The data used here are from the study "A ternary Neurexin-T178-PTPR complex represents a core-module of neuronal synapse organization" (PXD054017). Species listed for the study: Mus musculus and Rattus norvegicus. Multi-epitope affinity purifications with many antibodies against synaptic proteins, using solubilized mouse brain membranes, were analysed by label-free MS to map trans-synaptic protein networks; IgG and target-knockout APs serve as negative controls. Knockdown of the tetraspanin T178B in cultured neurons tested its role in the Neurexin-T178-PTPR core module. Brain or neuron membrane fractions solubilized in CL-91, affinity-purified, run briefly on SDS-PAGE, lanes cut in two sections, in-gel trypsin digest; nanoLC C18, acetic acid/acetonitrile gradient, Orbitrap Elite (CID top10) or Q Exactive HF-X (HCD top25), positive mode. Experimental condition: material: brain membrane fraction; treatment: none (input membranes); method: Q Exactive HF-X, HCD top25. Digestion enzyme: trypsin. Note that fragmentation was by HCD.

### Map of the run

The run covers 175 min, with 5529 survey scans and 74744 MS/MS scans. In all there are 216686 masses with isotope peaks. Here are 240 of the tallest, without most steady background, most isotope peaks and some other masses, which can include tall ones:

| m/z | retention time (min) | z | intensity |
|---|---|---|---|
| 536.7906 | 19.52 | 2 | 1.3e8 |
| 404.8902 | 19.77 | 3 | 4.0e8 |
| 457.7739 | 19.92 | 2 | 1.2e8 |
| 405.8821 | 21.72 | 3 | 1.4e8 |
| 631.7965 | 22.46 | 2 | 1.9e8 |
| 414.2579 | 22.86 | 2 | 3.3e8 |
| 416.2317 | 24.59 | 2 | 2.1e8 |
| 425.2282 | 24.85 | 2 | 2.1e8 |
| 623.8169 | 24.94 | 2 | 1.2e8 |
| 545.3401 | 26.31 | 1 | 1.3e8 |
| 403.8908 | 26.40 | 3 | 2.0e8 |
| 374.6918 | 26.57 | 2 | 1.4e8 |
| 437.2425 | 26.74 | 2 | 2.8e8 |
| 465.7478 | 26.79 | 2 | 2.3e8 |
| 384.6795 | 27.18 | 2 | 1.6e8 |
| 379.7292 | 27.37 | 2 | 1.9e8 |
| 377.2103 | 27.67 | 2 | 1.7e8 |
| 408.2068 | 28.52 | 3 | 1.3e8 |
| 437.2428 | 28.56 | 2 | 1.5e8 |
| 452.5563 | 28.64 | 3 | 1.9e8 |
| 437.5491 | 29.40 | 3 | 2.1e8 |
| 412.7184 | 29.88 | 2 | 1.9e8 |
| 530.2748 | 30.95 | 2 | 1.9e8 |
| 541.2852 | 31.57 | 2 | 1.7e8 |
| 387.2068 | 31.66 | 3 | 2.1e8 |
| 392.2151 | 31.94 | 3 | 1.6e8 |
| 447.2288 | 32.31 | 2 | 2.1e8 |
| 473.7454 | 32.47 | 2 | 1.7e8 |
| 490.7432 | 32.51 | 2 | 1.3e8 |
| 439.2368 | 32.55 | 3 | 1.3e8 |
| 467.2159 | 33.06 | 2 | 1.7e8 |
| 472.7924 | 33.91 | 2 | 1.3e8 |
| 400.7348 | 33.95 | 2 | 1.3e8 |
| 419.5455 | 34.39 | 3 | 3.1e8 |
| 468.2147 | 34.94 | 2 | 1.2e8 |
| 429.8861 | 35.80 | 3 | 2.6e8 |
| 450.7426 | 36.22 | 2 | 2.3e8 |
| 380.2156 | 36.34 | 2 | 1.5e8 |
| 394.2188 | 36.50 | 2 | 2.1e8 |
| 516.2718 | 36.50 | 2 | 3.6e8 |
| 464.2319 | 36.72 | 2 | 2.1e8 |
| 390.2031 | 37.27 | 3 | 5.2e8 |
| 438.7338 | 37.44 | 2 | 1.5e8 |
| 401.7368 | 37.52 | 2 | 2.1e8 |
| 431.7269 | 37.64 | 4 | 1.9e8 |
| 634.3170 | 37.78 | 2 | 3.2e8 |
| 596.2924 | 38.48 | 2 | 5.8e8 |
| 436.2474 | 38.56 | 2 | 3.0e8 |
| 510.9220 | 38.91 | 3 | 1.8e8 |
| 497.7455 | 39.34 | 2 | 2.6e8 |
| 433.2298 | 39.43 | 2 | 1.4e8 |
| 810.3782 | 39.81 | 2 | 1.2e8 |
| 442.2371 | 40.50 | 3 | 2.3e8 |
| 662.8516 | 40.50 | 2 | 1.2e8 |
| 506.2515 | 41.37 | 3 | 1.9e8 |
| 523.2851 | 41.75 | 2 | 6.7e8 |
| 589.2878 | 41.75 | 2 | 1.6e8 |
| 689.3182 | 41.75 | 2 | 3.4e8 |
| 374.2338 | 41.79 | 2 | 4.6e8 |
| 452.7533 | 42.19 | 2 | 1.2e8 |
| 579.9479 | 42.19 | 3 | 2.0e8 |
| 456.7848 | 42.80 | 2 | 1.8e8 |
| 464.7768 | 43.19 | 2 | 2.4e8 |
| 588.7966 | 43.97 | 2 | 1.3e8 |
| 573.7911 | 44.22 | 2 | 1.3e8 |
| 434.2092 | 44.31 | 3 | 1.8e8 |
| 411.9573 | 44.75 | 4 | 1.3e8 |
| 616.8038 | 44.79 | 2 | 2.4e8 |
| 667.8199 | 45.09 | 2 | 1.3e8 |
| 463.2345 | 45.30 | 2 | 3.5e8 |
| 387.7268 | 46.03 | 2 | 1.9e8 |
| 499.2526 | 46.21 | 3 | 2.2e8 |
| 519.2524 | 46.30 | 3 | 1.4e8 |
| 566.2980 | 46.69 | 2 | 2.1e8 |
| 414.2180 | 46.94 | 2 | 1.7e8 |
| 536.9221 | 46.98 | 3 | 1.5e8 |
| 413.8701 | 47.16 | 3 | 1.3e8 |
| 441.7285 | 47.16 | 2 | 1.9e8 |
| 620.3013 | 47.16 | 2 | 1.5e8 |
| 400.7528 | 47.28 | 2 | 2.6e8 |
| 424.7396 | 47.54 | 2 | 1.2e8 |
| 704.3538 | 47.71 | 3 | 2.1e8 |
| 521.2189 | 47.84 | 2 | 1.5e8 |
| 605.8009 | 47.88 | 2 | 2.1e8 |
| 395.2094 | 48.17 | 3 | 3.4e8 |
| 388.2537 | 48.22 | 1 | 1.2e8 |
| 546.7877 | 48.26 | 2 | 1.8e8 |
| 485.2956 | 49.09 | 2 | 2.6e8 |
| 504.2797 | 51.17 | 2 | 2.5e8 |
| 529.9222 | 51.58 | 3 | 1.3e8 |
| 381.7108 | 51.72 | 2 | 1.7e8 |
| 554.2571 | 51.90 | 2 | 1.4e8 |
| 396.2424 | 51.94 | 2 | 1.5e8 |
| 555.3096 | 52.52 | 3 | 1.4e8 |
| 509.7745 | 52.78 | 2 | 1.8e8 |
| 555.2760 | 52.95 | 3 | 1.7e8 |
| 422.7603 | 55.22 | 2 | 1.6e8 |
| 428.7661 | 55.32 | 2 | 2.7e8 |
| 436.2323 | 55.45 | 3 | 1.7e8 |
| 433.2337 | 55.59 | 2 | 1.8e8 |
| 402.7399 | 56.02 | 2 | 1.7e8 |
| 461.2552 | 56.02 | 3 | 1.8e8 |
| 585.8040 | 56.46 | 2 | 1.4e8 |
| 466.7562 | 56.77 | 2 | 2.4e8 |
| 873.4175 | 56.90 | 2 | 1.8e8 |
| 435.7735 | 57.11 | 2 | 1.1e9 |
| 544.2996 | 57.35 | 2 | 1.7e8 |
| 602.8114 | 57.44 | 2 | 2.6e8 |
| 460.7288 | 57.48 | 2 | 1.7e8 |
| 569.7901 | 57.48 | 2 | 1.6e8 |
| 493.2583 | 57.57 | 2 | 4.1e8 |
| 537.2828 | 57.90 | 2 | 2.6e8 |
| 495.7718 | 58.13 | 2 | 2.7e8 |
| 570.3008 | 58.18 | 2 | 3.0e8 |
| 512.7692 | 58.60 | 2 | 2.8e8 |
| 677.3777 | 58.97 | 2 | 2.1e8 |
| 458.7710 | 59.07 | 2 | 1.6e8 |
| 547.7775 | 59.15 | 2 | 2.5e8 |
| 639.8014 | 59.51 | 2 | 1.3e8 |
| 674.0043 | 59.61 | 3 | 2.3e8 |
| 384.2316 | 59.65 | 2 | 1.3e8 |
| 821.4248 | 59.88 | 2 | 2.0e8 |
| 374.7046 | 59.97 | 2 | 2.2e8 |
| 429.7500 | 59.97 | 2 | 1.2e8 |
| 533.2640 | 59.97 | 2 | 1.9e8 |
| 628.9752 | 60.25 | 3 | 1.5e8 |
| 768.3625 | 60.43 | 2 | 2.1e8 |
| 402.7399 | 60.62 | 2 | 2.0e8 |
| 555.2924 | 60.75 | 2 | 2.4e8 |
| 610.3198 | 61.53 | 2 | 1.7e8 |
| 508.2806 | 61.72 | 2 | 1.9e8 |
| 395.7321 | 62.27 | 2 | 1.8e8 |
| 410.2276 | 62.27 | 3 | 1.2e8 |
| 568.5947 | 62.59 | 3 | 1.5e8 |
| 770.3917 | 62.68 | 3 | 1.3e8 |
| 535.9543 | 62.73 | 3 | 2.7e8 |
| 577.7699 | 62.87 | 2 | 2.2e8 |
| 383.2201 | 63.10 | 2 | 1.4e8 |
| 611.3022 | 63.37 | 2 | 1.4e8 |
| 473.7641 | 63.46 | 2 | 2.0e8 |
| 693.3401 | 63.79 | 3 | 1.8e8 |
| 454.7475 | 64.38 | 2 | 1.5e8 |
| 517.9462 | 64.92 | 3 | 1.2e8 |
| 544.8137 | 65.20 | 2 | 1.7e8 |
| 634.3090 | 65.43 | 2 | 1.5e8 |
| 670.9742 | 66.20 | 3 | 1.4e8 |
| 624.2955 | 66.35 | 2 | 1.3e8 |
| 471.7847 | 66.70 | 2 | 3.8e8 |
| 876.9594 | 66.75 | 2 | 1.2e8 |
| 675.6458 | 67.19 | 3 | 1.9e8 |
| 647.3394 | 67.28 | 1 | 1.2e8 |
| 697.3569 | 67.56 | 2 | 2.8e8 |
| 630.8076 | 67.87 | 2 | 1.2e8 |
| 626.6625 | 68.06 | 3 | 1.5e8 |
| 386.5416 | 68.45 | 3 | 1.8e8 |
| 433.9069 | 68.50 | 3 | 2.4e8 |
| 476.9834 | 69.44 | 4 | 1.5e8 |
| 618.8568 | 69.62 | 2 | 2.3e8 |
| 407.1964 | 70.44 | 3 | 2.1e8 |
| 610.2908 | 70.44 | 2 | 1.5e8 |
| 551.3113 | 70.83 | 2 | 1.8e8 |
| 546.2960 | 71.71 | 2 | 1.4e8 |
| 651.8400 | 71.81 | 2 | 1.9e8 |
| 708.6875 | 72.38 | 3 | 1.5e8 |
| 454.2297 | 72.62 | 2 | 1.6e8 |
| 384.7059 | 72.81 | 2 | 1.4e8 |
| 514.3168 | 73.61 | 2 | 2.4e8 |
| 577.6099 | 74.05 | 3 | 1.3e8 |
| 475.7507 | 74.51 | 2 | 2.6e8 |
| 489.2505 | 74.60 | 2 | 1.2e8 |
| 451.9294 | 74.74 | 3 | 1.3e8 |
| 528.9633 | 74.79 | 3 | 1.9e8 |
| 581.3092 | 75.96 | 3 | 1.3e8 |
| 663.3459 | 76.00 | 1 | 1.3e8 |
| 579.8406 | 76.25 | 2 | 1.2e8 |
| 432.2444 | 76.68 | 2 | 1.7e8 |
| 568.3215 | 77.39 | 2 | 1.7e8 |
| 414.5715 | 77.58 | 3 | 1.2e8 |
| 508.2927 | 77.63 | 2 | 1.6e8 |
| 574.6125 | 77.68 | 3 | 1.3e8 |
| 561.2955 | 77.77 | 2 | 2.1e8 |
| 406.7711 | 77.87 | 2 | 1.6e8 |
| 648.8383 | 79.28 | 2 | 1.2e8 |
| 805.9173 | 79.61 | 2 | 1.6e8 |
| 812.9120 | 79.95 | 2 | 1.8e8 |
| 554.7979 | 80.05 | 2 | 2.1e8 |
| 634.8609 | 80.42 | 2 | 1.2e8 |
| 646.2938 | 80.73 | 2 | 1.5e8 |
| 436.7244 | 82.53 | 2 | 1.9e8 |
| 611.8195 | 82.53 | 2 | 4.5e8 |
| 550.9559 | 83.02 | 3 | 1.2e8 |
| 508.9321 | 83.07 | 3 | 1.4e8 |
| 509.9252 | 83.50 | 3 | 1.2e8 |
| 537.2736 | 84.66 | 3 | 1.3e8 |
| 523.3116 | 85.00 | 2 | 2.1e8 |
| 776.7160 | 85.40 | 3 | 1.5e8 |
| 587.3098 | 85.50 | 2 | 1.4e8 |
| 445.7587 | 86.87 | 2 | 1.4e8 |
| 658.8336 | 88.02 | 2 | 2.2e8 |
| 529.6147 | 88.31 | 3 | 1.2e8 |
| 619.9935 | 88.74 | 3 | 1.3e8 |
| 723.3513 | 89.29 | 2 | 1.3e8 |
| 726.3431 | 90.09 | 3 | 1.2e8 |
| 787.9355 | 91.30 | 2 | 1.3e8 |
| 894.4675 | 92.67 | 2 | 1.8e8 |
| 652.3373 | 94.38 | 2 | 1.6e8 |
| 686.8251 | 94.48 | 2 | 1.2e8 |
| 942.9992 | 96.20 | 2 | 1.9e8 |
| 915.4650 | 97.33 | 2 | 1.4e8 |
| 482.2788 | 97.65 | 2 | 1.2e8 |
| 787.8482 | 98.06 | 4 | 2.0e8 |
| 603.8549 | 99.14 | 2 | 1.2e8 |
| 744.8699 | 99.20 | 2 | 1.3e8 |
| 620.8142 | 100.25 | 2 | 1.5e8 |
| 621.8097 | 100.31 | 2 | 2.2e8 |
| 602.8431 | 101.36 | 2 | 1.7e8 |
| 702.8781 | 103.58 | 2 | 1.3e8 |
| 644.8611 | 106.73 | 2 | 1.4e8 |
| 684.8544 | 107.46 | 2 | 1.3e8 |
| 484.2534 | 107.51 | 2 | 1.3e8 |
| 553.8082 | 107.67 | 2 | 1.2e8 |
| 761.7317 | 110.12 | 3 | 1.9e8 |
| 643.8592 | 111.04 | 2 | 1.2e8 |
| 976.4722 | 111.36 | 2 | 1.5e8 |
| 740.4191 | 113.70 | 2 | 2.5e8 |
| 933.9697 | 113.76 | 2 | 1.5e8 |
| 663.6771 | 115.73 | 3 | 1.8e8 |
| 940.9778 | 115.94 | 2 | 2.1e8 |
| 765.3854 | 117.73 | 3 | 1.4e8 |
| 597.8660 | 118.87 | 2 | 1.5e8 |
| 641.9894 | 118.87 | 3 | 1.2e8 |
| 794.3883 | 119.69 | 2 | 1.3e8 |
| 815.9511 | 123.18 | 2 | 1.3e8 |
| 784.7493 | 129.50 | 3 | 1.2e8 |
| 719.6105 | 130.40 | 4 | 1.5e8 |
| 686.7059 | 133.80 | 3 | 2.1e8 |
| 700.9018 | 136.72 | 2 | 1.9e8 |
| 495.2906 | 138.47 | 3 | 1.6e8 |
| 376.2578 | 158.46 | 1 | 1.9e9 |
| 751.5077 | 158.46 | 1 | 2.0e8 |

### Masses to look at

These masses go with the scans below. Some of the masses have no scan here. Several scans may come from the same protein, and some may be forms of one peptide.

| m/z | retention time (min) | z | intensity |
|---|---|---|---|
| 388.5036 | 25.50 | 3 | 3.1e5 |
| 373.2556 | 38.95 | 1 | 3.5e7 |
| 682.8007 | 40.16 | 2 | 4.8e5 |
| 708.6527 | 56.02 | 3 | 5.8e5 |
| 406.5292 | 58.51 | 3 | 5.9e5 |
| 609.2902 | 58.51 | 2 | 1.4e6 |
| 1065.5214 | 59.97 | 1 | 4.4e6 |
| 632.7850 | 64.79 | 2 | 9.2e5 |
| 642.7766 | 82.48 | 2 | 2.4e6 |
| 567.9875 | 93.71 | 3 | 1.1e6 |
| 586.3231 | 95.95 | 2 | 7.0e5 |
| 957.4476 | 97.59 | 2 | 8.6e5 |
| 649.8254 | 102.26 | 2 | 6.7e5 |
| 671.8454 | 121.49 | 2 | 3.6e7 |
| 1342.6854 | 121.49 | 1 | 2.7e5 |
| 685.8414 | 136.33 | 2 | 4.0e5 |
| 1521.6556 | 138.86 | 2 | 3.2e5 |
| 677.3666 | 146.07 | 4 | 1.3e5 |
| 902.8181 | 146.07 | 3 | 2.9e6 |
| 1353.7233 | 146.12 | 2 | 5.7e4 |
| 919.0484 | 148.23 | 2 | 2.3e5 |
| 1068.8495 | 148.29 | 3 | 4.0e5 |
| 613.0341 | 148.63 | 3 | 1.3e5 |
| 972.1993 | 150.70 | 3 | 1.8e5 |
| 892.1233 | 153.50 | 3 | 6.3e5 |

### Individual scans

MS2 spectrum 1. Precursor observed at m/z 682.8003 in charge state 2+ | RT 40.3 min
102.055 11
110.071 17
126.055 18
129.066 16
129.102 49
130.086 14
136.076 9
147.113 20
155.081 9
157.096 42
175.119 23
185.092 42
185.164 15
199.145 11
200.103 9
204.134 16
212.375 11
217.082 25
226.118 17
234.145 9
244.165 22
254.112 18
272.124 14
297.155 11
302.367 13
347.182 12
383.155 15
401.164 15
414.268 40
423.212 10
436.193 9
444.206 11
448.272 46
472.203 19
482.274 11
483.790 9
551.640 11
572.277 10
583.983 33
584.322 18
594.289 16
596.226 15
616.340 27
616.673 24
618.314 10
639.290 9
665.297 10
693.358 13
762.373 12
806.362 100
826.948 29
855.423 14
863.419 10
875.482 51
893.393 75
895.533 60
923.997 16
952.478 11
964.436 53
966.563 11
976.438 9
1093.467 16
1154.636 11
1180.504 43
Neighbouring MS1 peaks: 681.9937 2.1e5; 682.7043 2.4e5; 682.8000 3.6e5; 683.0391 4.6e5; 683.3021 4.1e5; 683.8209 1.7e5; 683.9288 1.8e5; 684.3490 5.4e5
Fragment matches:
| m/z | ion |
|---|---|
| 102.055 | Imm-E |
| 157.096 | a2 |
| 175.119 | y1 |
| 185.092 | b2 |
| 254.112 | b3-H2O |
| 272.124 | b3 |
| 383.155 | b4-H2O |
| 401.164 | b4 |
| 436.193 | y3 |
| 444.206 | a5 |
| 472.203 | b5 |
| 596.226 | y4 |
| 639.290 | y11++ |
| 806.362 | y6 |
| 893.393 | y7 |
| 964.436 | y8 |
| 1093.467 | y9 |
| 1180.504 | y10 |
Rank 1: SPSEASPIC[Carbamidomethyl]TC[Carbamidomethyl]R, secure, 99%
From: Ephrin type-B receptor 1 (Ephb1, Q8CBF3)

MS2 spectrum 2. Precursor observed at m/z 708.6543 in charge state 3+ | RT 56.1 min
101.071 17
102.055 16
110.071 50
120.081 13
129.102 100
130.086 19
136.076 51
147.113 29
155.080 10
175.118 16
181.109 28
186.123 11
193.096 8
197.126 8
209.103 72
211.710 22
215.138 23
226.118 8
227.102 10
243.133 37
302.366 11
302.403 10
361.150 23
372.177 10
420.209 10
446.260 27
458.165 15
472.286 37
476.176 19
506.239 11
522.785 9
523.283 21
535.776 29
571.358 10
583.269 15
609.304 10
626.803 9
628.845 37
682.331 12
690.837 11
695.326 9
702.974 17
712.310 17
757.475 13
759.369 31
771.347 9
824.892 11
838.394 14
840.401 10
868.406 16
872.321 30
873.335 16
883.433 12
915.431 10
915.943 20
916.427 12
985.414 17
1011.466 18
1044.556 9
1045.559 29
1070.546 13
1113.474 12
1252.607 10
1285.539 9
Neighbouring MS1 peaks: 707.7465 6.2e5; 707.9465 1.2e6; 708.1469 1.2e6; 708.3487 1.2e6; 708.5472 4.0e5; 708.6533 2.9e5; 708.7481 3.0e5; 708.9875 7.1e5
Fragment matches:
| m/z | ion |
|---|---|
| 101.071 | Imm-Q |
| 102.055 | Imm-E |
| 110.071 | Imm-H |
| 129.102 | y1-H2O |
| 130.086 | y1-NH3 |
| 136.076 | Imm-Y |
| 147.113 | y1 |
| 420.209 | y4 |
| 458.165 | b5-H2O |
| 476.176 | b5 |
| 506.239 | y9++ |
| 583.269 | y5 |
| 626.803 | y11++ |
| 682.331 | y12-NH3++ |
| 690.837 | y12++ |
| 702.974 | p-NH3+++ |
| 712.310 | y6 |
| 759.369 | y13++ |
| 771.347 | b14++ |
| 824.892 | y14++ |
| 840.401 | y7 |
| 868.406 | y15++ |
| 872.321 | b8 |
| 873.335 | b8 13C |
| 985.414 | b9 |
| 1011.466 | y9 |
| 1113.474 | b10 |
| 1252.607 | y11 |
Rank 1: [Gln->pyro-Glu]-QGGYSMHQLQGNKEYGSEK, secure, 99%
From: Arf-GAP with SH3 domain, ANK repeat and PH domain-containing protein 1 (Asap1, Q9QWY8)

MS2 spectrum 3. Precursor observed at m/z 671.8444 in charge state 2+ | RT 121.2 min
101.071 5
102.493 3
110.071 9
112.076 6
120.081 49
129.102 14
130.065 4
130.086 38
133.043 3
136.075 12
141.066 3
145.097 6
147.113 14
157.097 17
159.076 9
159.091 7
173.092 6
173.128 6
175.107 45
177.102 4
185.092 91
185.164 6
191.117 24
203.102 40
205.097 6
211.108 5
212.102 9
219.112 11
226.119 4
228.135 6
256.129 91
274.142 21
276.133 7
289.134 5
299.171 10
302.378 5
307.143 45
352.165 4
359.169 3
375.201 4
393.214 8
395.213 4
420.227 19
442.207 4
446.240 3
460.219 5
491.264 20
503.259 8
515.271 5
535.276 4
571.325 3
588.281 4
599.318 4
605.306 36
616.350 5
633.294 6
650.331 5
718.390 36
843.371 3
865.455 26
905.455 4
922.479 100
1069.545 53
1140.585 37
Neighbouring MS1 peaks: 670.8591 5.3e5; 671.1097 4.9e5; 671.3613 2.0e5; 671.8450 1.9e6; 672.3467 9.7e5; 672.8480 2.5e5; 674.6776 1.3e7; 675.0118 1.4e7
Fragment matches:
| m/z | ion |
|---|---|
| 120.081 | Imm-F |
| 129.102 | y1-H2O |
| 130.086 | y1-NH3 |
| 133.043 | Imm-C(cam) |
| 145.097 | internal TA-CO |
| 147.113 | y1 |
| 173.092 | internal TA |
| 175.107 | a2 |
| 177.102 | internal FG-CO |
| 185.092 | b2-H2O |
| 191.117 | internal AF-CO |
| 203.102 | b2 |
| 205.097 | internal FG |
| 219.112 | internal AF |
| 228.135 | internal LN |
| 256.129 | b3-H2O |
| 274.142 | b3 |
| 276.133 | internal AFG |
| 289.134 | y2-H2O |
| 299.171 | internal LNA |
| 307.143 | y2 |
| 352.165 | internal FGF |
| 375.201 | internal FLN |
| 420.227 | y3 |
| 446.240 | internal FLNA |
| 460.219 | b5-H2O |
| 491.264 | y4 |
| 535.276 | y9++ |
| 588.281 | y5-NH3 |
| 605.306 | y5 |
| 718.390 | y6 |
| 865.455 | y7 |
| 905.455 | b9-H2O |
| 922.479 | y8 |
| 1069.545 | y9 |
| 1140.585 | y10 |
Rank 1: TTAFGFLNALC[Carbamidomethyl]K, secure, 99%
From: Synaptic vesicle glycoprotein 2A (Sv2a, Q9JIS5)

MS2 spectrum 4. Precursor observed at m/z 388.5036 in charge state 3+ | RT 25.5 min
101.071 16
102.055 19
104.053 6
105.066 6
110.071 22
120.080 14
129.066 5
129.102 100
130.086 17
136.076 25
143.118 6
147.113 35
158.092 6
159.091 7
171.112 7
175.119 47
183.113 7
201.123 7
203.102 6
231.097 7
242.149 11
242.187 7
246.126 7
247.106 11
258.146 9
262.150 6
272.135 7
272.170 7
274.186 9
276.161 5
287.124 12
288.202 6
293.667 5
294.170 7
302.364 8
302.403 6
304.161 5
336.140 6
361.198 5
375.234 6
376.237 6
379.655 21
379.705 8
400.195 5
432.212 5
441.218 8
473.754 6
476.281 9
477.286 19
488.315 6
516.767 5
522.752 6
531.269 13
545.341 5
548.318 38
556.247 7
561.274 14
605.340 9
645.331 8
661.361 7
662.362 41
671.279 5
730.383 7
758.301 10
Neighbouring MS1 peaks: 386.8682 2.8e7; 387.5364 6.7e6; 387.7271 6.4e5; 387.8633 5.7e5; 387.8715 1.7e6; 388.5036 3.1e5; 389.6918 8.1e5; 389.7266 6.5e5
Fragment matches:
| m/z | ion |
|---|---|
| 102.055 | a1 |
| 110.071 | Imm-H |
| 136.076 | Imm-Y |
| 158.092 | y1-NH3 |
| 175.119 | y1 |
| 304.161 | y2 |
| 336.140 | y5++ |
| 379.655 | y6++ |
| 441.218 | y3 |
| 556.247 | y4 |
| 671.279 | y5 |
| 758.301 | y6 |
Rank 1: EYISDDHER, secure, 99%
From: E3 ubiquitin-protein ligase UBR1 (Ubr1, O70481)

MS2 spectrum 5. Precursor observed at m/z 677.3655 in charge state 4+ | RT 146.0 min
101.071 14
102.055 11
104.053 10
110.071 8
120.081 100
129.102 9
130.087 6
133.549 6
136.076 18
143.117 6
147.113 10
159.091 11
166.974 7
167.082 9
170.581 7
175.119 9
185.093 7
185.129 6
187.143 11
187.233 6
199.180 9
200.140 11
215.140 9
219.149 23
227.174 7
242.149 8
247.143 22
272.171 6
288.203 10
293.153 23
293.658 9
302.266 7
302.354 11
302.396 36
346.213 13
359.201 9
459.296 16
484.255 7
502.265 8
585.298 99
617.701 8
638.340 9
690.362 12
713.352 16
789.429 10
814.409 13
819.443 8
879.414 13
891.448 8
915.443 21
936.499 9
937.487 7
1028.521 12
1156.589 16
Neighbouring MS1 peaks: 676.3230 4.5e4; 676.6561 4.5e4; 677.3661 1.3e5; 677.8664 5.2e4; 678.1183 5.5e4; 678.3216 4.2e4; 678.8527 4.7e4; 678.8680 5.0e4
Fragment matches:
| m/z | ion |
|---|---|
| 101.071 | Imm-Q |
| 102.055 | Imm-E |
| 120.081 | Imm-F |
| 167.082 | internal PS-H2O |
| 175.119 | y1 |
| 185.093 | internal PS |
| 185.129 | internal AI |
| 187.143 | internal LT-CO |
| 215.140 | internal LT |
| 219.149 | a2 |
| 242.149 | internal AIG |
| 247.143 | b2 |
| 272.171 | y2 |
| 293.153 | y5++ |
| 293.658 | y5++ 13C |
| 346.213 | b3 |
| 359.201 | y3 |
| 459.296 | b4 |
| 502.265 | internal PSVFA |
| 585.298 | y5 |
| 713.352 | y6 |
| 789.429 | b7 |
| 814.409 | y7 |
| 915.443 | y8 |
| 936.499 | b8 |
| 937.487 | b8 13C |
| 1028.521 | y9 |
| 1156.589 | y11 |
Rank 1: VFVLVC[Carbamidomethyl]AFPSVFAIGALTTQPESPR, secure, 99%
From: Synaptic vesicle glycoprotein 2A (Sv2a, Q9JIS5)

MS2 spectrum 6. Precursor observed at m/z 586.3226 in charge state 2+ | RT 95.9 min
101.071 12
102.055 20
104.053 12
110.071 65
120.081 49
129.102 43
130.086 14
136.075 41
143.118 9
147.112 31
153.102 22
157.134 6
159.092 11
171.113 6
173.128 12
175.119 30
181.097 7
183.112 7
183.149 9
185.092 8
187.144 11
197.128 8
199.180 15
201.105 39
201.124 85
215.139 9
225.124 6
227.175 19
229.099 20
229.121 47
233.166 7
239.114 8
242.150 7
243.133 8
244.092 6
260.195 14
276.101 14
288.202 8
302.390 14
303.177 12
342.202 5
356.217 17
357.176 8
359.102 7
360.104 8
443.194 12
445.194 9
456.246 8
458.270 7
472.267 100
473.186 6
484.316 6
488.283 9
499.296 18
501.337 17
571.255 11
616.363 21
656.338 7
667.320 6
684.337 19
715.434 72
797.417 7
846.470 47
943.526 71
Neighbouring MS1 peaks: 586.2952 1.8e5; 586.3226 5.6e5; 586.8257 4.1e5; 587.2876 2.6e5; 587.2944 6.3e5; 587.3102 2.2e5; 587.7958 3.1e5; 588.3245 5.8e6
Fragment matches:
| m/z | ion |
|---|---|
| 101.071 | Imm-Q |
| 102.055 | Imm-E |
| 104.053 | Imm-M |
| 129.102 | y1-H2O |
| 130.086 | y1-NH3 |
| 147.112 | y1 |
| 199.180 | internal LL-CO |
| 201.105 | internal PM-CO |
| 201.124 | a2 |
| 227.175 | internal LL |
| 229.099 | internal PM |
| 229.121 | b2 |
| 242.150 | internal QL |
| 244.092 | internal DQ |
| 260.195 | y2 |
| 357.176 | internal DQL |
| 443.194 | internal PMVD |
| 456.246 | internal VDQL |
| 472.267 | y8++ |
| 484.316 | y4-NH3 |
| 501.337 | y4 |
| 571.255 | internal PMVDQ |
| 616.363 | y5 |
| 684.337 | internal PMVDQL |
| 715.434 | y6 |
| 846.470 | y7 |
| 943.526 | y8 |
Rank 1: VEPMVDQLLK, probable, 95%
From: Isoleucine--tRNA ligase, cytoplasmic (Iars1, Q8BU30)

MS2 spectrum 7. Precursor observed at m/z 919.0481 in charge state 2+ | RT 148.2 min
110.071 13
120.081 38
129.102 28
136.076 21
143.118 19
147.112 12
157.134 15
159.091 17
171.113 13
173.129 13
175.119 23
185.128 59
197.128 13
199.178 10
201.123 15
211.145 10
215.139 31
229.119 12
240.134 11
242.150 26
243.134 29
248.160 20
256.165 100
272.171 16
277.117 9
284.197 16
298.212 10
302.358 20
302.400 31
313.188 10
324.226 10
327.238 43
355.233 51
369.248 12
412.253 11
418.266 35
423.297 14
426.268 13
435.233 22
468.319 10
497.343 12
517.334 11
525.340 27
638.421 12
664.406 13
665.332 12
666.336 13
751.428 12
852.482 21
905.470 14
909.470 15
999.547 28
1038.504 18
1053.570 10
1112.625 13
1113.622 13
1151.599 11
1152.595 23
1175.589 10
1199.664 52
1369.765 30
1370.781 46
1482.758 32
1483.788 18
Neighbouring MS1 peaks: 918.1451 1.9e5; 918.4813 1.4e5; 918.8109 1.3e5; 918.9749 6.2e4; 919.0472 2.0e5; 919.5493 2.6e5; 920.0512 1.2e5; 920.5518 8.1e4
Fragment matches:
| m/z | ion |
|---|---|
| 120.081 | Imm-F |
| 129.102 | y1-H2O |
| 143.118 | internal AV-CO |
| 147.112 | y1 |
| 157.134 | a2 |
| 171.113 | internal AV |
| 173.129 | internal IS-CO |
| 185.128 | b2 |
| 197.128 | internal IT-H2O |
| 201.123 | internal IS |
| 215.139 | internal IT |
| 242.150 | internal AAV |
| 248.160 | y2 |
| 256.165 | b3 |
| 284.197 | internal AVL |
| 327.238 | a4 |
| 355.233 | b4 |
| 418.266 | y4 |
| 468.319 | b5 |
| 497.343 | a6 |
| 517.334 | y5 |
| 525.340 | b6 |
| 638.421 | b7 |
| 664.406 | y6 |
| 751.428 | y7 |
| 852.482 | y8 |
| 999.547 | y9 |
| 1112.625 | y10 |
| 1113.622 | y10 13C |
| 1199.664 | y11 |
| 1369.765 | y13 |
| 1370.781 | y13 13C |
Rank 1: LAAVLGISIFTSFVGITK, secure, 99%
From: Synaptic vesicle glycoprotein 2A (Sv2a, Q9JIS5)

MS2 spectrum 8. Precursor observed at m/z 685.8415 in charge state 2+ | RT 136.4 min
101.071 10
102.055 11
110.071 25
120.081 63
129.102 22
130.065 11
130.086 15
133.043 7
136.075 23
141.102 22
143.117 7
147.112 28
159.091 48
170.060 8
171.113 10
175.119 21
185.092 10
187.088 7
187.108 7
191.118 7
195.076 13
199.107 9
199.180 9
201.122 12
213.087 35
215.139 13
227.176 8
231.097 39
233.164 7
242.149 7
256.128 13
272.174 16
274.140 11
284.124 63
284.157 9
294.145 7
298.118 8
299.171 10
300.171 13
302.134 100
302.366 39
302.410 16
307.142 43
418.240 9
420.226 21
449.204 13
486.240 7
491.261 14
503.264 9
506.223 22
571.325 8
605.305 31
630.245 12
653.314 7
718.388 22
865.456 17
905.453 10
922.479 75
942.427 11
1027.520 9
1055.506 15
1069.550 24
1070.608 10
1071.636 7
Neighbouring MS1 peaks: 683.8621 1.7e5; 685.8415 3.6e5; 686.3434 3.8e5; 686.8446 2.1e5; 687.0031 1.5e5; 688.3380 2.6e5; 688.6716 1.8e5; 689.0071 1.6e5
Against scan 3, the neutral mass is about 27.99 Da heavier. Shared peaks include scan 3's y2, y3, y4, y5, y6, y7, y8 and y9. Moved by the same mass: that scan's b2 to 231.097, b3 to 302.134.
Fragment matches:
| m/z | ion |
|---|---|
| 102.055 | a1 |
| 120.081 | Imm-F |
| 129.102 | y1-H2O |
| 130.086 | y1-NH3 |
| 133.043 | Imm-C(cam) |
| 147.112 | y1 |
| 213.087 | b2-H2O |
| 231.097 | b2 |
| 274.140 | a3 |
| 284.124 | b3-H2O |
| 299.171 | internal LNA |
| 302.134 | b3 |
| 307.142 | y2 |
| 420.226 | y3 |
| 449.204 | b4 |
| 491.261 | y4 |
| 506.223 | b5 |
| 605.305 | y5 |
| 718.388 | y6 |
| 865.456 | y7 |
| 905.453 | y8-NH3 |
| 922.479 | y8 |
| 1069.550 | y9 |
Rank 1: [Formyl]-TTAFGFLNALC[Carbamidomethyl]K, probable, 85%; else anything else, outside chance, 15%
From: Synaptic vesicle glycoprotein 2A (Sv2a, Q9JIS5)

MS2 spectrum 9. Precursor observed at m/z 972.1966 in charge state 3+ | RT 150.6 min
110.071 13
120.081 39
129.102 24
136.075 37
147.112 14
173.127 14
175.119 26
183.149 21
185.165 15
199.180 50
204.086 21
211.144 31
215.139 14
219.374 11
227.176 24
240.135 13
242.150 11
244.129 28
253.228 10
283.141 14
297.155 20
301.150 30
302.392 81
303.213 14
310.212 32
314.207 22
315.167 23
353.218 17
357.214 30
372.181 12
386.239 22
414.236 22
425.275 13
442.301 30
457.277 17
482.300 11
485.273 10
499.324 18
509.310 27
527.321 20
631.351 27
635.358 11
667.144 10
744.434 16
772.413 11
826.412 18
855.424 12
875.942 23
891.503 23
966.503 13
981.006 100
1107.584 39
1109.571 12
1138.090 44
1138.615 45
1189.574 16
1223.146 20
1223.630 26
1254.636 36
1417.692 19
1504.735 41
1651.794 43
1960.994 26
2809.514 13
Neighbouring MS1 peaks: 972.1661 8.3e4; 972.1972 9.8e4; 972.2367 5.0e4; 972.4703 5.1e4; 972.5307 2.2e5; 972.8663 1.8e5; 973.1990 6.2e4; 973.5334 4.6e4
Fragment matches:
| m/z | ion |
|---|---|
| 120.081 | Imm-F |
| 136.075 | Imm-Y |
| 175.119 | y1 |
| 183.149 | internal IP-CO |
| 199.180 | a2 |
| 211.144 | internal IP |
| 227.176 | b2 |
| 244.129 | internal SGV |
| 301.150 | internal SGVG |
| 303.213 | y2 |
| 310.212 | internal PIV |
| 314.207 | b3 |
| 315.167 | internal IGGS |
| 353.218 | b4-H2O |
| 357.214 | internal LSGV |
| 414.236 | y3-H2O |
| 457.277 | internal PIVF |
| 499.324 | a6 |
| 509.310 | b6-H2O |
| 527.321 | b6 |
| 631.351 | y5 |
| 744.434 | y6 |
| 826.412 | y13++ |
| 875.942 | y14++ |
| 891.503 | y7 |
| 966.503 | p-NH3+++ |
| 981.006 | y16++ |
| 1107.584 | y9 |
| 1109.571 | y19++ |
| 1138.090 | y20++ |
| 1223.146 | y22++ |
| 1223.630 | y22++ 13C |
| 1254.636 | y10 |
| 1417.692 | y11 |
| 1504.735 | y12 |
| 1651.794 | y13 |
| 1960.994 | y16 |
Rank 1: LLSGVGIGGSIPIVFSYFSEFLAQEKR, secure, 99%
From: Synaptic vesicle glycoprotein 2A (Sv2a, Q9JIS5)

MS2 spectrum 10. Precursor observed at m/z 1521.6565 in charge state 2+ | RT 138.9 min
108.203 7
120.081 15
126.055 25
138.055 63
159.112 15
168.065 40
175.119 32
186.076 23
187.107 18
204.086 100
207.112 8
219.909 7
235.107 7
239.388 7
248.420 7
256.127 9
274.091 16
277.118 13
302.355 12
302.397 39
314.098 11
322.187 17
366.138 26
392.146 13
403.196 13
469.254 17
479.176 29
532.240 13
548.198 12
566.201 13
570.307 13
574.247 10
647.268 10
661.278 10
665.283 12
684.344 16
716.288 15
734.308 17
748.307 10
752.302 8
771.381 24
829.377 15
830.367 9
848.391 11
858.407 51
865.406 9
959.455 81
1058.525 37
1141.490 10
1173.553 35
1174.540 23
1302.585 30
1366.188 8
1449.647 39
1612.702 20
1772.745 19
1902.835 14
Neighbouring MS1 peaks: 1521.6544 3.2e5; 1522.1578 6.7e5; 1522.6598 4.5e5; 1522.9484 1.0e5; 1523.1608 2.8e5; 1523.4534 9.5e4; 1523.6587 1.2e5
Fragment matches:
| m/z | ion |
|---|---|
| 120.081 | Imm-F |
| 159.112 | a2 |
| 175.119 | y1 |
| 187.107 | b2 |
| 207.112 | internal SF-CO |
| 235.107 | internal SF |
| 256.127 | b3-H2O |
| 277.118 | internal FE |
| 322.187 | y2 |
| 392.146 | internal FED |
| 403.196 | b4-H2O |
| 469.254 | y3 |
| 479.176 | internal SFED |
| 532.240 | b5-H2O |
| 570.307 | y4 |
| 647.268 | b6-H2O |
| 665.283 | b6 |
| 684.344 | y5 |
| 734.308 | b7-H2O |
| 752.302 | b7 |
| 771.381 | y6 |
| 858.407 | y7 |
| 865.406 | b8 |
| 959.455 | y8 |
| 1058.525 | y9 |
| 1141.490 | b10 |
| 1173.553 | y10 |
| 1174.540 | y10 13C |
| 1302.585 | y11 |
| 1449.647 | y12 |
| 1612.702 | y13 |
| 1772.745 | y14 |
Rank 1: SVSFEDSLFEEC[Carbamidomethyl]YFEDVTSSNTFFR, secure, 99%
From: Synaptic vesicle glycoprotein 2A (Sv2a, Q9JIS5)

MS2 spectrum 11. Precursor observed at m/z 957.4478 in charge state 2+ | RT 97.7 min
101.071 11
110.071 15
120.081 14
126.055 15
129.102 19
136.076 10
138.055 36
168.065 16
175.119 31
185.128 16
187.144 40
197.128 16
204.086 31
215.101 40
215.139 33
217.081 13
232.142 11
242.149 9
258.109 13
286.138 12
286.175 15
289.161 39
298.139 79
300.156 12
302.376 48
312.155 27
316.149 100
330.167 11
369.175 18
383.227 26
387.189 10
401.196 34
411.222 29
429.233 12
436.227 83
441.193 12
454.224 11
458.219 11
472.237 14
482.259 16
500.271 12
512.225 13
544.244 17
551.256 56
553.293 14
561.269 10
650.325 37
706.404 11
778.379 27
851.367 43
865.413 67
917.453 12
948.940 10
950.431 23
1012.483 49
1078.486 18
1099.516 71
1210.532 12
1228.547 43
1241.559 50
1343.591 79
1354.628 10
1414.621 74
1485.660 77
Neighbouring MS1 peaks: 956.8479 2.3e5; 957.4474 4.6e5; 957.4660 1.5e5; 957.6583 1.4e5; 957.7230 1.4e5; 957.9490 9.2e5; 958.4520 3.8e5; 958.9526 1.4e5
Fragment matches:
| m/z | ion |
|---|---|
| 101.071 | Imm-Q |
| 120.081 | Imm-F |
| 175.119 | y1 |
| 185.128 | internal IA |
| 187.144 | internal TI-CO |
| 197.128 | internal TI-H2O |
| 215.101 | b2 |
| 215.139 | internal TI |
| 217.081 | internal DT |
| 232.142 | y2 |
| 258.109 | internal AAD |
| 286.175 | internal TIA |
| 289.161 | y3 |
| 298.139 | b3-H2O |
| 312.155 | internal DTI-H2O |
| 316.149 | b3 |
| 330.167 | internal DTI |
| 401.196 | internal DTIA |
| 411.222 | b4-H2O |
| 429.233 | b4 |
| 436.227 | y4 |
| 482.259 | b5-H2O |
| 500.271 | b5 |
| 551.256 | y5 |
| 553.293 | b6-H2O |
| 650.325 | y6 |
| 778.379 | y7 |
| 865.413 | y8 |
| 948.940 | p-NH3++ |
| 1012.483 | y9 |
| 1099.516 | y10 |
| 1228.547 | y11 |
| 1343.591 | y12 |
| 1414.621 | y13 |
| 1485.660 | y14 |
Rank 1: VDTIAADESFSQVDFGGR, secure, 99%
From: Ephrin type-B receptor 1 (Ephb1, Q8CBF3)

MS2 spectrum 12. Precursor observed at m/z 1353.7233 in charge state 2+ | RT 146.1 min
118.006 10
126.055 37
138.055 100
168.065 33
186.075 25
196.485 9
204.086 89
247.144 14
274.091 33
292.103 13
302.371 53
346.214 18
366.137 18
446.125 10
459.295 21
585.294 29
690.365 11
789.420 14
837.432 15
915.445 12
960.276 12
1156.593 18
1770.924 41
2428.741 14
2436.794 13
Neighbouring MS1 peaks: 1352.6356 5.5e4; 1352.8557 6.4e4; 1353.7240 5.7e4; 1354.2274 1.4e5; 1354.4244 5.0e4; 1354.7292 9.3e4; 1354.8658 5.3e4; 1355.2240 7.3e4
Same neutral mass as scan 5, in a different charge state and at about the same time. The peaks in common include that scan's b2, b3, b4, b7, y5, y8 and y11.
Fragment matches:
| m/z | ion |
|---|---|
| 247.144 | b2 |
| 346.214 | b3 |
| 459.295 | b4 |
| 585.294 | y5 |
| 789.420 | b7 |
| 837.432 | y16++ |
| 915.445 | y8 |
| 1156.593 | y11 |
| 1770.924 | y17 |
Rank 1: VFVLVC[Carbamidomethyl]AFPSVFAIGALTTQPESPR, probable, 90%
From: Synaptic vesicle glycoprotein 2A (Sv2a, Q9JIS5)

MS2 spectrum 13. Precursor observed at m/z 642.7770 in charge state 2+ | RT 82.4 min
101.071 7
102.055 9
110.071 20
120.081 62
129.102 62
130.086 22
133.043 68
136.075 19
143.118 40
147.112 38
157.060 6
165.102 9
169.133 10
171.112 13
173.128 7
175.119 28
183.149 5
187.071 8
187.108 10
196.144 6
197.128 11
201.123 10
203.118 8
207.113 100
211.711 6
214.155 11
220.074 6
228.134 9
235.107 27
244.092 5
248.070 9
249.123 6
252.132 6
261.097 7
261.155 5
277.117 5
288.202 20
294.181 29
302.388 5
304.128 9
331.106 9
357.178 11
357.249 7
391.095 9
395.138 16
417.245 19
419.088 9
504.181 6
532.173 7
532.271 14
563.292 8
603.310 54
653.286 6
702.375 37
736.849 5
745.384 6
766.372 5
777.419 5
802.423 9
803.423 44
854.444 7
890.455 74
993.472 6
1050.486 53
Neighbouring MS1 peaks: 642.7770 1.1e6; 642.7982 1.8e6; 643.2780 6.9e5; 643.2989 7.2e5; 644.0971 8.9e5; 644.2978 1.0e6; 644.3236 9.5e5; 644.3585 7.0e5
Fragment matches: no ion series assigned
Rank 1: not identified
Some peaks fit a peptide that may have been co-isolated: SFC[Carbamidomethyl]STVADEIR, 2+, precursor 642.80. Ions: y1 175.119, b2 235.107, y2 288.202, b3 395.138, y3 417.245, y4 532.271, y5 603.310, y6 702.375, y7 803.423, y8 890.455, y9 1050.486

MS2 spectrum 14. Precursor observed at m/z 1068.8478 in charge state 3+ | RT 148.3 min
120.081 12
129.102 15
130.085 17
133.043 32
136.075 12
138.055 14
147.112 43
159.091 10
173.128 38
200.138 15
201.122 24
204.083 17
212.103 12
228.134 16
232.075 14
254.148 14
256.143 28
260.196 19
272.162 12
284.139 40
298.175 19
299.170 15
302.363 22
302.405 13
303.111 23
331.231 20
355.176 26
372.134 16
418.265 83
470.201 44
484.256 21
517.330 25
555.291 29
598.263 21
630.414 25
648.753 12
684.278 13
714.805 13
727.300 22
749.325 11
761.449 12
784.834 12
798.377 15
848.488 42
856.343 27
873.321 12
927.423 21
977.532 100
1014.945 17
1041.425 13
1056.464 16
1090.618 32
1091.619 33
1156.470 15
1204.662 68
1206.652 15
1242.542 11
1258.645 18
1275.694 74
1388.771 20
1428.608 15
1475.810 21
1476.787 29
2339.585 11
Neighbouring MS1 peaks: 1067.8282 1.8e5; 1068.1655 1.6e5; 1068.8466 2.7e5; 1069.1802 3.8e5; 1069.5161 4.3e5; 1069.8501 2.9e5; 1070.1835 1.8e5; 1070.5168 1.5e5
Fragment matches:
| m/z | ion |
|---|---|
| 129.102 | y1-H2O |
| 130.085 | y1-NH3 |
| 133.043 | Imm-C(cam) |
| 147.112 | y1 |
| 159.091 | Imm-W |
| 173.128 | a2 |
| 200.138 | internal NI-CO |
| 201.122 | b2 |
| 204.083 | internal AC[Carbamidomethyl]-CO |
| 228.134 | internal NI |
| 232.075 | internal AC[Carbamidomethyl] |
| 254.148 | internal ASL-H2O |
| 256.143 | internal PW-CO |
| 260.196 | y2 |
| 272.162 | internal ASL |
| 284.139 | internal PW |
| 298.175 | b3 |
| 299.170 | internal LAN |
| 303.111 | internal AC[Carbamidomethyl]A |
| 331.231 | y3 |
| 355.176 | internal PWA |
| 418.265 | y4 |
| 470.201 | internal PWAD |
| 484.256 | b4 |
| 517.330 | y5 |
| 555.291 | b5 |
| 598.263 | internal PWADQ |
| 630.414 | y6 |
| 727.300 | internal PWADQE |
| 761.449 | y7 |
| 798.377 | b7 |
| 848.488 | y8 |
| 927.423 | b8 |
| 977.532 | y9 |
| 1056.464 | b9 |
| 1090.618 | y10 |
| 1091.619 | y10 13C |
| 1204.662 | y11 |
| 1258.645 | y12-NH3 |
| 1275.694 | y12 |
| 1388.771 | y13 |
| 1475.810 | y14 |
Rank 1: SLPWADQEEGQDAC[Carbamidomethyl]AASLANIESMLVSAIK, secure, 99%
From: Myosin phosphatase Rho-interacting protein (Mprip, Q5SWZ5)

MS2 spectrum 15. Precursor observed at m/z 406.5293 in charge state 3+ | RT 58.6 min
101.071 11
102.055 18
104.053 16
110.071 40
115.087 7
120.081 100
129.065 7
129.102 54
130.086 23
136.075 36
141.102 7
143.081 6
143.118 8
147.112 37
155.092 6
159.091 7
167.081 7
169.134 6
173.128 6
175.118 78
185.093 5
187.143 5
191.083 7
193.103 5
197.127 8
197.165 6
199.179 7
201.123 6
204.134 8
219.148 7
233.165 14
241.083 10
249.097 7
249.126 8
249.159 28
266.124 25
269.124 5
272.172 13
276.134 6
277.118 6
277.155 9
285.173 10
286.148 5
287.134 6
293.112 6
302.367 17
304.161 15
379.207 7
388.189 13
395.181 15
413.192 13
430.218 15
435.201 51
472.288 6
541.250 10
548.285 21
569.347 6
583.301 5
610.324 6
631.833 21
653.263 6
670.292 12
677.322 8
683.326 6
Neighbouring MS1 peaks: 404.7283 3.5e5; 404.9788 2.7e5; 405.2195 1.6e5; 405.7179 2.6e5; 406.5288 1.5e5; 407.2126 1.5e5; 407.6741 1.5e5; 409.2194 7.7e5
Fragment matches:
| m/z | ion |
|---|---|
| 101.071 | Imm-Q |
| 102.055 | Imm-E |
| 104.053 | Imm-M |
| 110.071 | Imm-H |
| 120.081 | Imm-F |
| 175.118 | y1 |
| 249.097 | b2-NH3 |
| 266.124 | b2 |
| 276.134 | internal QF |
| 286.148 | y2-H2O |
| 287.134 | y2-NH3 |
| 304.161 | y2 |
| 395.181 | b3-H2O |
| 413.192 | b3 |
| 435.201 | y3 |
| 541.250 | b4 |
| 548.285 | y4 |
| 653.263 | b5-NH3 |
| 670.292 | b5 |
| 677.322 | y5 |
Rank 1: HQFQELMER, secure, 99%
From: Myosin phosphatase Rho-interacting protein (Mprip, Q5SWZ5)

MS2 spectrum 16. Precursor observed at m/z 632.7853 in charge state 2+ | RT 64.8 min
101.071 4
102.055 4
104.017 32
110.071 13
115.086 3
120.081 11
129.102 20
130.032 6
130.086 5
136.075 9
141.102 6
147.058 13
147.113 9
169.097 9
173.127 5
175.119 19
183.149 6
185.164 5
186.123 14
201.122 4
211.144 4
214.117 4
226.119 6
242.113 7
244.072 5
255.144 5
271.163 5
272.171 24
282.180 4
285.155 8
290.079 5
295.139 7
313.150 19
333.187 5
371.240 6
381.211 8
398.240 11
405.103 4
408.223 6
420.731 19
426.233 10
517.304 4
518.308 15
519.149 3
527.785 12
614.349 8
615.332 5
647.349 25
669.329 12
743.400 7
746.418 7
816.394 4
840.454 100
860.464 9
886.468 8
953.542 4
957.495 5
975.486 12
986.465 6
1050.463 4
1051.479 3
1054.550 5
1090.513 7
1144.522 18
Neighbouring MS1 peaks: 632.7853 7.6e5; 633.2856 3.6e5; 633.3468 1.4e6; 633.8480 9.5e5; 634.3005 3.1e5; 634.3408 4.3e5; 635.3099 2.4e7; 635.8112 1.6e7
Fragment matches:
| m/z | ion |
|---|---|
| 102.055 | Imm-E |
| 120.081 | Imm-F |
| 147.058 | a1 |
| 175.119 | y1 |
| 255.144 | y2-NH3 |
| 272.171 | y2 |
| 290.079 | b2 |
| 371.240 | y3 |
| 405.103 | b3 |
| 518.308 | y4 |
| 519.149 | b4 |
| 647.349 | y5 |
| 746.418 | y6 |
| 860.464 | y7 |
| 975.486 | y8 |
| 1090.513 | y9 |
Rank 1: C[Propionamide]DDNVEFVPR, probable, 90%
From: Ephrin type-B receptor 1 (Ephb1, Q8CBF3) (or a close relative)

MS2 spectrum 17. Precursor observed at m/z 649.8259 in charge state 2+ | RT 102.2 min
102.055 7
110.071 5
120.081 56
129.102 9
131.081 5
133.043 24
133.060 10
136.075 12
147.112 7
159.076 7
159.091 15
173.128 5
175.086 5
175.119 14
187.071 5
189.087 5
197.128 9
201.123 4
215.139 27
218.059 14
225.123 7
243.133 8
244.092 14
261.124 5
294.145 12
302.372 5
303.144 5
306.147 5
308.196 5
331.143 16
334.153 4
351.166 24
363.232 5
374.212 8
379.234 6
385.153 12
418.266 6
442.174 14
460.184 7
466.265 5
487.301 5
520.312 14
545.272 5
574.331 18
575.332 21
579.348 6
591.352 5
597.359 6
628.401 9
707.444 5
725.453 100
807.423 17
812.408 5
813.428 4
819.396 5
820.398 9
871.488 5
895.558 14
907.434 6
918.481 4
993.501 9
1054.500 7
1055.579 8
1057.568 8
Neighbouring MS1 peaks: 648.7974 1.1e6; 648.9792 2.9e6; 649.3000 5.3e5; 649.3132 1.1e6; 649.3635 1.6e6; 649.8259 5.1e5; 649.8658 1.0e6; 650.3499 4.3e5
Fragment matches:
| m/z | ion |
|---|---|
| 102.055 | Imm-E |
| 120.081 | Imm-F |
| 129.102 | y1-H2O |
| 131.081 | a2 |
| 136.075 | Imm-Y |
| 147.112 | y1 |
| 159.076 | b2 |
| 159.091 | Imm-W |
| 306.147 | b3 |
| 374.212 | internal PYL |
| 520.312 | y4 |
| 591.352 | y5 |
| 807.423 | y7 |
| 993.501 | y8 |
Rank 1: SAFWSEAPYLK, secure, 99%
From: Ephrin type-B receptor 1 (Ephb1, Q8CBF3)

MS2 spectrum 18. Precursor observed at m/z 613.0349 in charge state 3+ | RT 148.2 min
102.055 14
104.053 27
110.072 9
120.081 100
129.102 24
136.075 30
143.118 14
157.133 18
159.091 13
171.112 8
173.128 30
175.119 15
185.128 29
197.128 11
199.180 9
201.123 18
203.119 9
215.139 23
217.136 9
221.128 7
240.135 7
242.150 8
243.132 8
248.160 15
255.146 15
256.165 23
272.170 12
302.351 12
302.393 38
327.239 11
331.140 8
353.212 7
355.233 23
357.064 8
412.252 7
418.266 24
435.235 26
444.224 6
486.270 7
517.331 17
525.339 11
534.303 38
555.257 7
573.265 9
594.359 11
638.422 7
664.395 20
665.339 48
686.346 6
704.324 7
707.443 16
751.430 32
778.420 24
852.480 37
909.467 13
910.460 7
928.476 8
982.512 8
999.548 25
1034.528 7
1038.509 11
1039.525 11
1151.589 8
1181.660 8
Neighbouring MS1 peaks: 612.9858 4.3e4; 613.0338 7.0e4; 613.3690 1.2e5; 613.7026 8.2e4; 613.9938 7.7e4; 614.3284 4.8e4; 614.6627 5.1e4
Same neutral mass as scan 7, in a different charge state and at about the same time. Shared peaks include that scan's b7, y2, y4, y5, y6, y7, y8 and y9.
Fragment matches:
| m/z | ion |
|---|---|
| 120.081 | Imm-F |
| 129.102 | y1-H2O |
| 143.118 | internal AV-CO |
| 157.133 | a2 |
| 171.112 | internal AV |
| 185.128 | b2 |
| 197.128 | internal IT-H2O |
| 201.123 | y4-NH3++ |
| 215.139 | internal IT |
| 242.150 | internal AAV |
| 248.160 | y2 |
| 256.165 | b3 |
| 327.239 | a4 |
| 355.233 | b4 |
| 418.266 | y4 |
| 517.331 | y5 |
| 525.339 | b6 |
| 638.422 | b7 |
| 664.395 | y6 |
| 707.443 | b8-H2O |
| 751.430 | y7 |
| 852.480 | y8 |
| 982.512 | y9-NH3 |
| 999.548 | y9 |
| 1181.660 | y11-H2O |
Rank 1: LAAVLGISIFTSFVGITK, secure, 99%
From: Synaptic vesicle glycoprotein 2A (Sv2a, Q9JIS5)

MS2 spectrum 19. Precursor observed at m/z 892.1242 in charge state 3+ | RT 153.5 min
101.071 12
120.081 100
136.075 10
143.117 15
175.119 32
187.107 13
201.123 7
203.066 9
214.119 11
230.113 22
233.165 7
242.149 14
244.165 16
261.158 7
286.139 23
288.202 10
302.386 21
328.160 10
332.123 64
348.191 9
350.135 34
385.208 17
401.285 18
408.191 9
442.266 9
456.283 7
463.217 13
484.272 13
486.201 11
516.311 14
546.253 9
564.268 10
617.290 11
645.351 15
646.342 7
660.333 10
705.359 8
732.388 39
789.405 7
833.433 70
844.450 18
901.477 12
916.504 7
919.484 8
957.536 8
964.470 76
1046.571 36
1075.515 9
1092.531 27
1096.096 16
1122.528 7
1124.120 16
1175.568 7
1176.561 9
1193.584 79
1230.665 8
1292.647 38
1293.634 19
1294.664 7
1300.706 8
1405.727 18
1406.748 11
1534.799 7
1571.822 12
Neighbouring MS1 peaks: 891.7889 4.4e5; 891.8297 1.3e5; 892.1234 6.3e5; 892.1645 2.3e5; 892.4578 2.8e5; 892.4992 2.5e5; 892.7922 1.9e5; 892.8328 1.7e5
Fragment matches:
| m/z | ion |
|---|---|
| 101.071 | Imm-Q |
| 120.081 | Imm-F |
| 175.119 | y1 |
| 201.123 | internal SL |
| 203.066 | b2 |
| 230.113 | internal TQ |
| 233.165 | internal FL-CO |
| 242.149 | internal LQ |
| 261.158 | internal FL |
| 288.202 | y2 |
| 332.123 | b3-H2O |
| 348.191 | internal SFL |
| 350.135 | b3 |
| 401.285 | y3 |
| 442.266 | internal SLQL |
| 463.217 | b4 |
| 516.311 | y4 |
| 546.253 | b5-H2O |
| 564.268 | b5 |
| 617.290 | b6-H2O |
| 645.351 | y5 |
| 732.388 | y6 |
| 833.433 | y7 |
| 964.470 | y8 |
| 1075.515 | y9-NH3 |
| 1092.531 | y9 |
| 1122.528 | b11-H2O |
| 1175.568 | y10-H2O |
| 1176.561 | y10-NH3 |
| 1193.584 | y10 |
| 1292.647 | y11 |
| 1293.634 | y11 13C |
| 1405.727 | y12 |
| 1406.748 | y12 13C |
Rank 1: DSFLTAGFTSLQLVTQMTSEDLLR as its M+1 isotope, secure, 99%
From: Ephrin type-B receptor 1 (Ephb1, Q8CBF3)

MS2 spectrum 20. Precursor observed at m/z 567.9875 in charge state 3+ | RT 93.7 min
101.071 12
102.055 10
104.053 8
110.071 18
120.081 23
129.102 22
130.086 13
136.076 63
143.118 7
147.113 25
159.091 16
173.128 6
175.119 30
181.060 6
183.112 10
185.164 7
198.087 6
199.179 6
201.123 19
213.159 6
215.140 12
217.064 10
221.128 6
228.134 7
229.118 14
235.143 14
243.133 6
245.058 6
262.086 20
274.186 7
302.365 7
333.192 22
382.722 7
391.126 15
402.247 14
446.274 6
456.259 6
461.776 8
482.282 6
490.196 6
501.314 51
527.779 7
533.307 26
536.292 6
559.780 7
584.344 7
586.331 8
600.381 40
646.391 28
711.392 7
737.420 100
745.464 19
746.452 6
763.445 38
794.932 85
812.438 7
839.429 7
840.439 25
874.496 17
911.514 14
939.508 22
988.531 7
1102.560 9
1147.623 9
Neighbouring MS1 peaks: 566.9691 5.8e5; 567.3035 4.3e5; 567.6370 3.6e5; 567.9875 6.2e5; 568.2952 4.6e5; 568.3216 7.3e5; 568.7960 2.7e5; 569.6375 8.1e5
Fragment matches:
| m/z | ion |
|---|---|
| 101.071 | Imm-Q |
| 104.053 | Imm-M |
| 136.076 | Imm-Y |
| 175.119 | y1 |
| 201.123 | a2 |
| 228.134 | internal VQ |
| 229.118 | b2 |
| 274.186 | y2 |
| 402.247 | y3 |
| 501.314 | y4 |
| 600.381 | y5 |
| 737.420 | y13++ |
| 763.445 | y6 |
| 794.932 | y14++ |
| 812.438 | a8 |
| 840.439 | b8 |
| 911.514 | a9 |
| 939.508 | b9 |
| 1102.560 | b10 |
| 1147.623 | y10 |
Rank 1: IDGLRPGMVYVVQVR, secure, 99%
From: Ephrin type-B receptor 1 (Ephb1, Q8CBF3)
Looks chimeric with: M[Oxidation]NEVISLWK, 2+, precursor 568.29. Ions: y1 147.113, b2 262.086, y2 333.192, b3 391.126, y3 446.274, b4 490.196, y4 533.307, y5 646.391, y6 745.464, y7 874.496, y8 988.531

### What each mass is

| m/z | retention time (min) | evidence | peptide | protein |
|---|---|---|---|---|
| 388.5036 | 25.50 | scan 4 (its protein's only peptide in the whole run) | EYISDDHER | Ubr1 (rests on one peptide) |
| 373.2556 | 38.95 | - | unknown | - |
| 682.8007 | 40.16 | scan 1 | SPSEASPIC[Carbamidomethyl]TC[Carbamidomethyl]R | Ephb1 |
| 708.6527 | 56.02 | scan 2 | [Gln->pyro-Glu]-QGGYSMHQLQGNKEYGSEK | Asap1 |
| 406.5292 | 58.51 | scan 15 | HQFQELMER | Mprip |
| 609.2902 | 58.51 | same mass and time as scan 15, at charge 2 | HQFQELMER | Mprip |
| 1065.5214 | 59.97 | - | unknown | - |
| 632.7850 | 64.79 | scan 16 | C[Propionamide]DDNVEFVPR | Ephb1 (or a close relative) |
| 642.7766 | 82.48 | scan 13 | unknown | - |
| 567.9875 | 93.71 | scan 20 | IDGLRPGMVYVVQVR | Ephb1 |
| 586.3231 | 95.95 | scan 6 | VEPMVDQLLK | Iars1 |
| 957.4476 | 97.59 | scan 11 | VDTIAADESFSQVDFGGR | Ephb1 |
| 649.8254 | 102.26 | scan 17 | SAFWSEAPYLK | Ephb1 |
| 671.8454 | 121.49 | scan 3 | TTAFGFLNALC[Carbamidomethyl]K | Sv2a |
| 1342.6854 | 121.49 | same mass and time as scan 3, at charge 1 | TTAFGFLNALC[Carbamidomethyl]K | Sv2a |
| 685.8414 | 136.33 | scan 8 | [Formyl]-TTAFGFLNALC[Carbamidomethyl]K | Sv2a |
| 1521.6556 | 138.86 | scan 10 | SVSFEDSLFEEC[Carbamidomethyl]YFEDVTSSNTFFR | Sv2a |
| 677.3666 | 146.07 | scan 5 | VFVLVC[Carbamidomethyl]AFPSVFAIGALTTQPESPR | Sv2a |
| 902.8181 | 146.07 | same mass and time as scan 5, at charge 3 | VFVLVC[Carbamidomethyl]AFPSVFAIGALTTQPESPR | Sv2a |
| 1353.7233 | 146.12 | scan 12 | VFVLVC[Carbamidomethyl]AFPSVFAIGALTTQPESPR | Sv2a |
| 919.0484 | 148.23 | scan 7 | LAAVLGISIFTSFVGITK | Sv2a |
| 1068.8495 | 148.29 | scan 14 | SLPWADQEEGQDAC[Carbamidomethyl]AASLANIESMLVSAIK | Mprip |
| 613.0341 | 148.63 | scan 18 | LAAVLGISIFTSFVGITK | Sv2a |
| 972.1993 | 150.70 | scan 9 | LLSGVGIGGSIPIVFSYFSEFLAQEKR | Sv2a |
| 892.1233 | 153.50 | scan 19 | DSFLTAGFTSLQLVTQMTSEDLLR as its M+1 isotope | Ephb1 |

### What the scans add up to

- Scans 1, 11, 16, 17, 19 and 20: 6 peptides of Ephrin type-B receptor 1 (Ephb1, Q8CBF3). These scans cover residues 126-154, 293-304, 373-382, 493-507 and 930-953 of its 984 residues. 1 of the peptides could also come from a close relative.
- Scans 3, 5, 7, 8, 9, 10, 12 and 18: 5 peptides of Synaptic vesicle glycoprotein 2A (Sv2a, Q9JIS5). These scans cover residues 263-289, 335-359, 523-547 and 683-712 of its 742 residues.
- Scans 14 and 15: 2 peptides of Myosin phosphatase Rho-interacting protein (Mprip, Q5SWZ5). These scans cover residues 957-965 and 1328-1357 of its 2269 residues.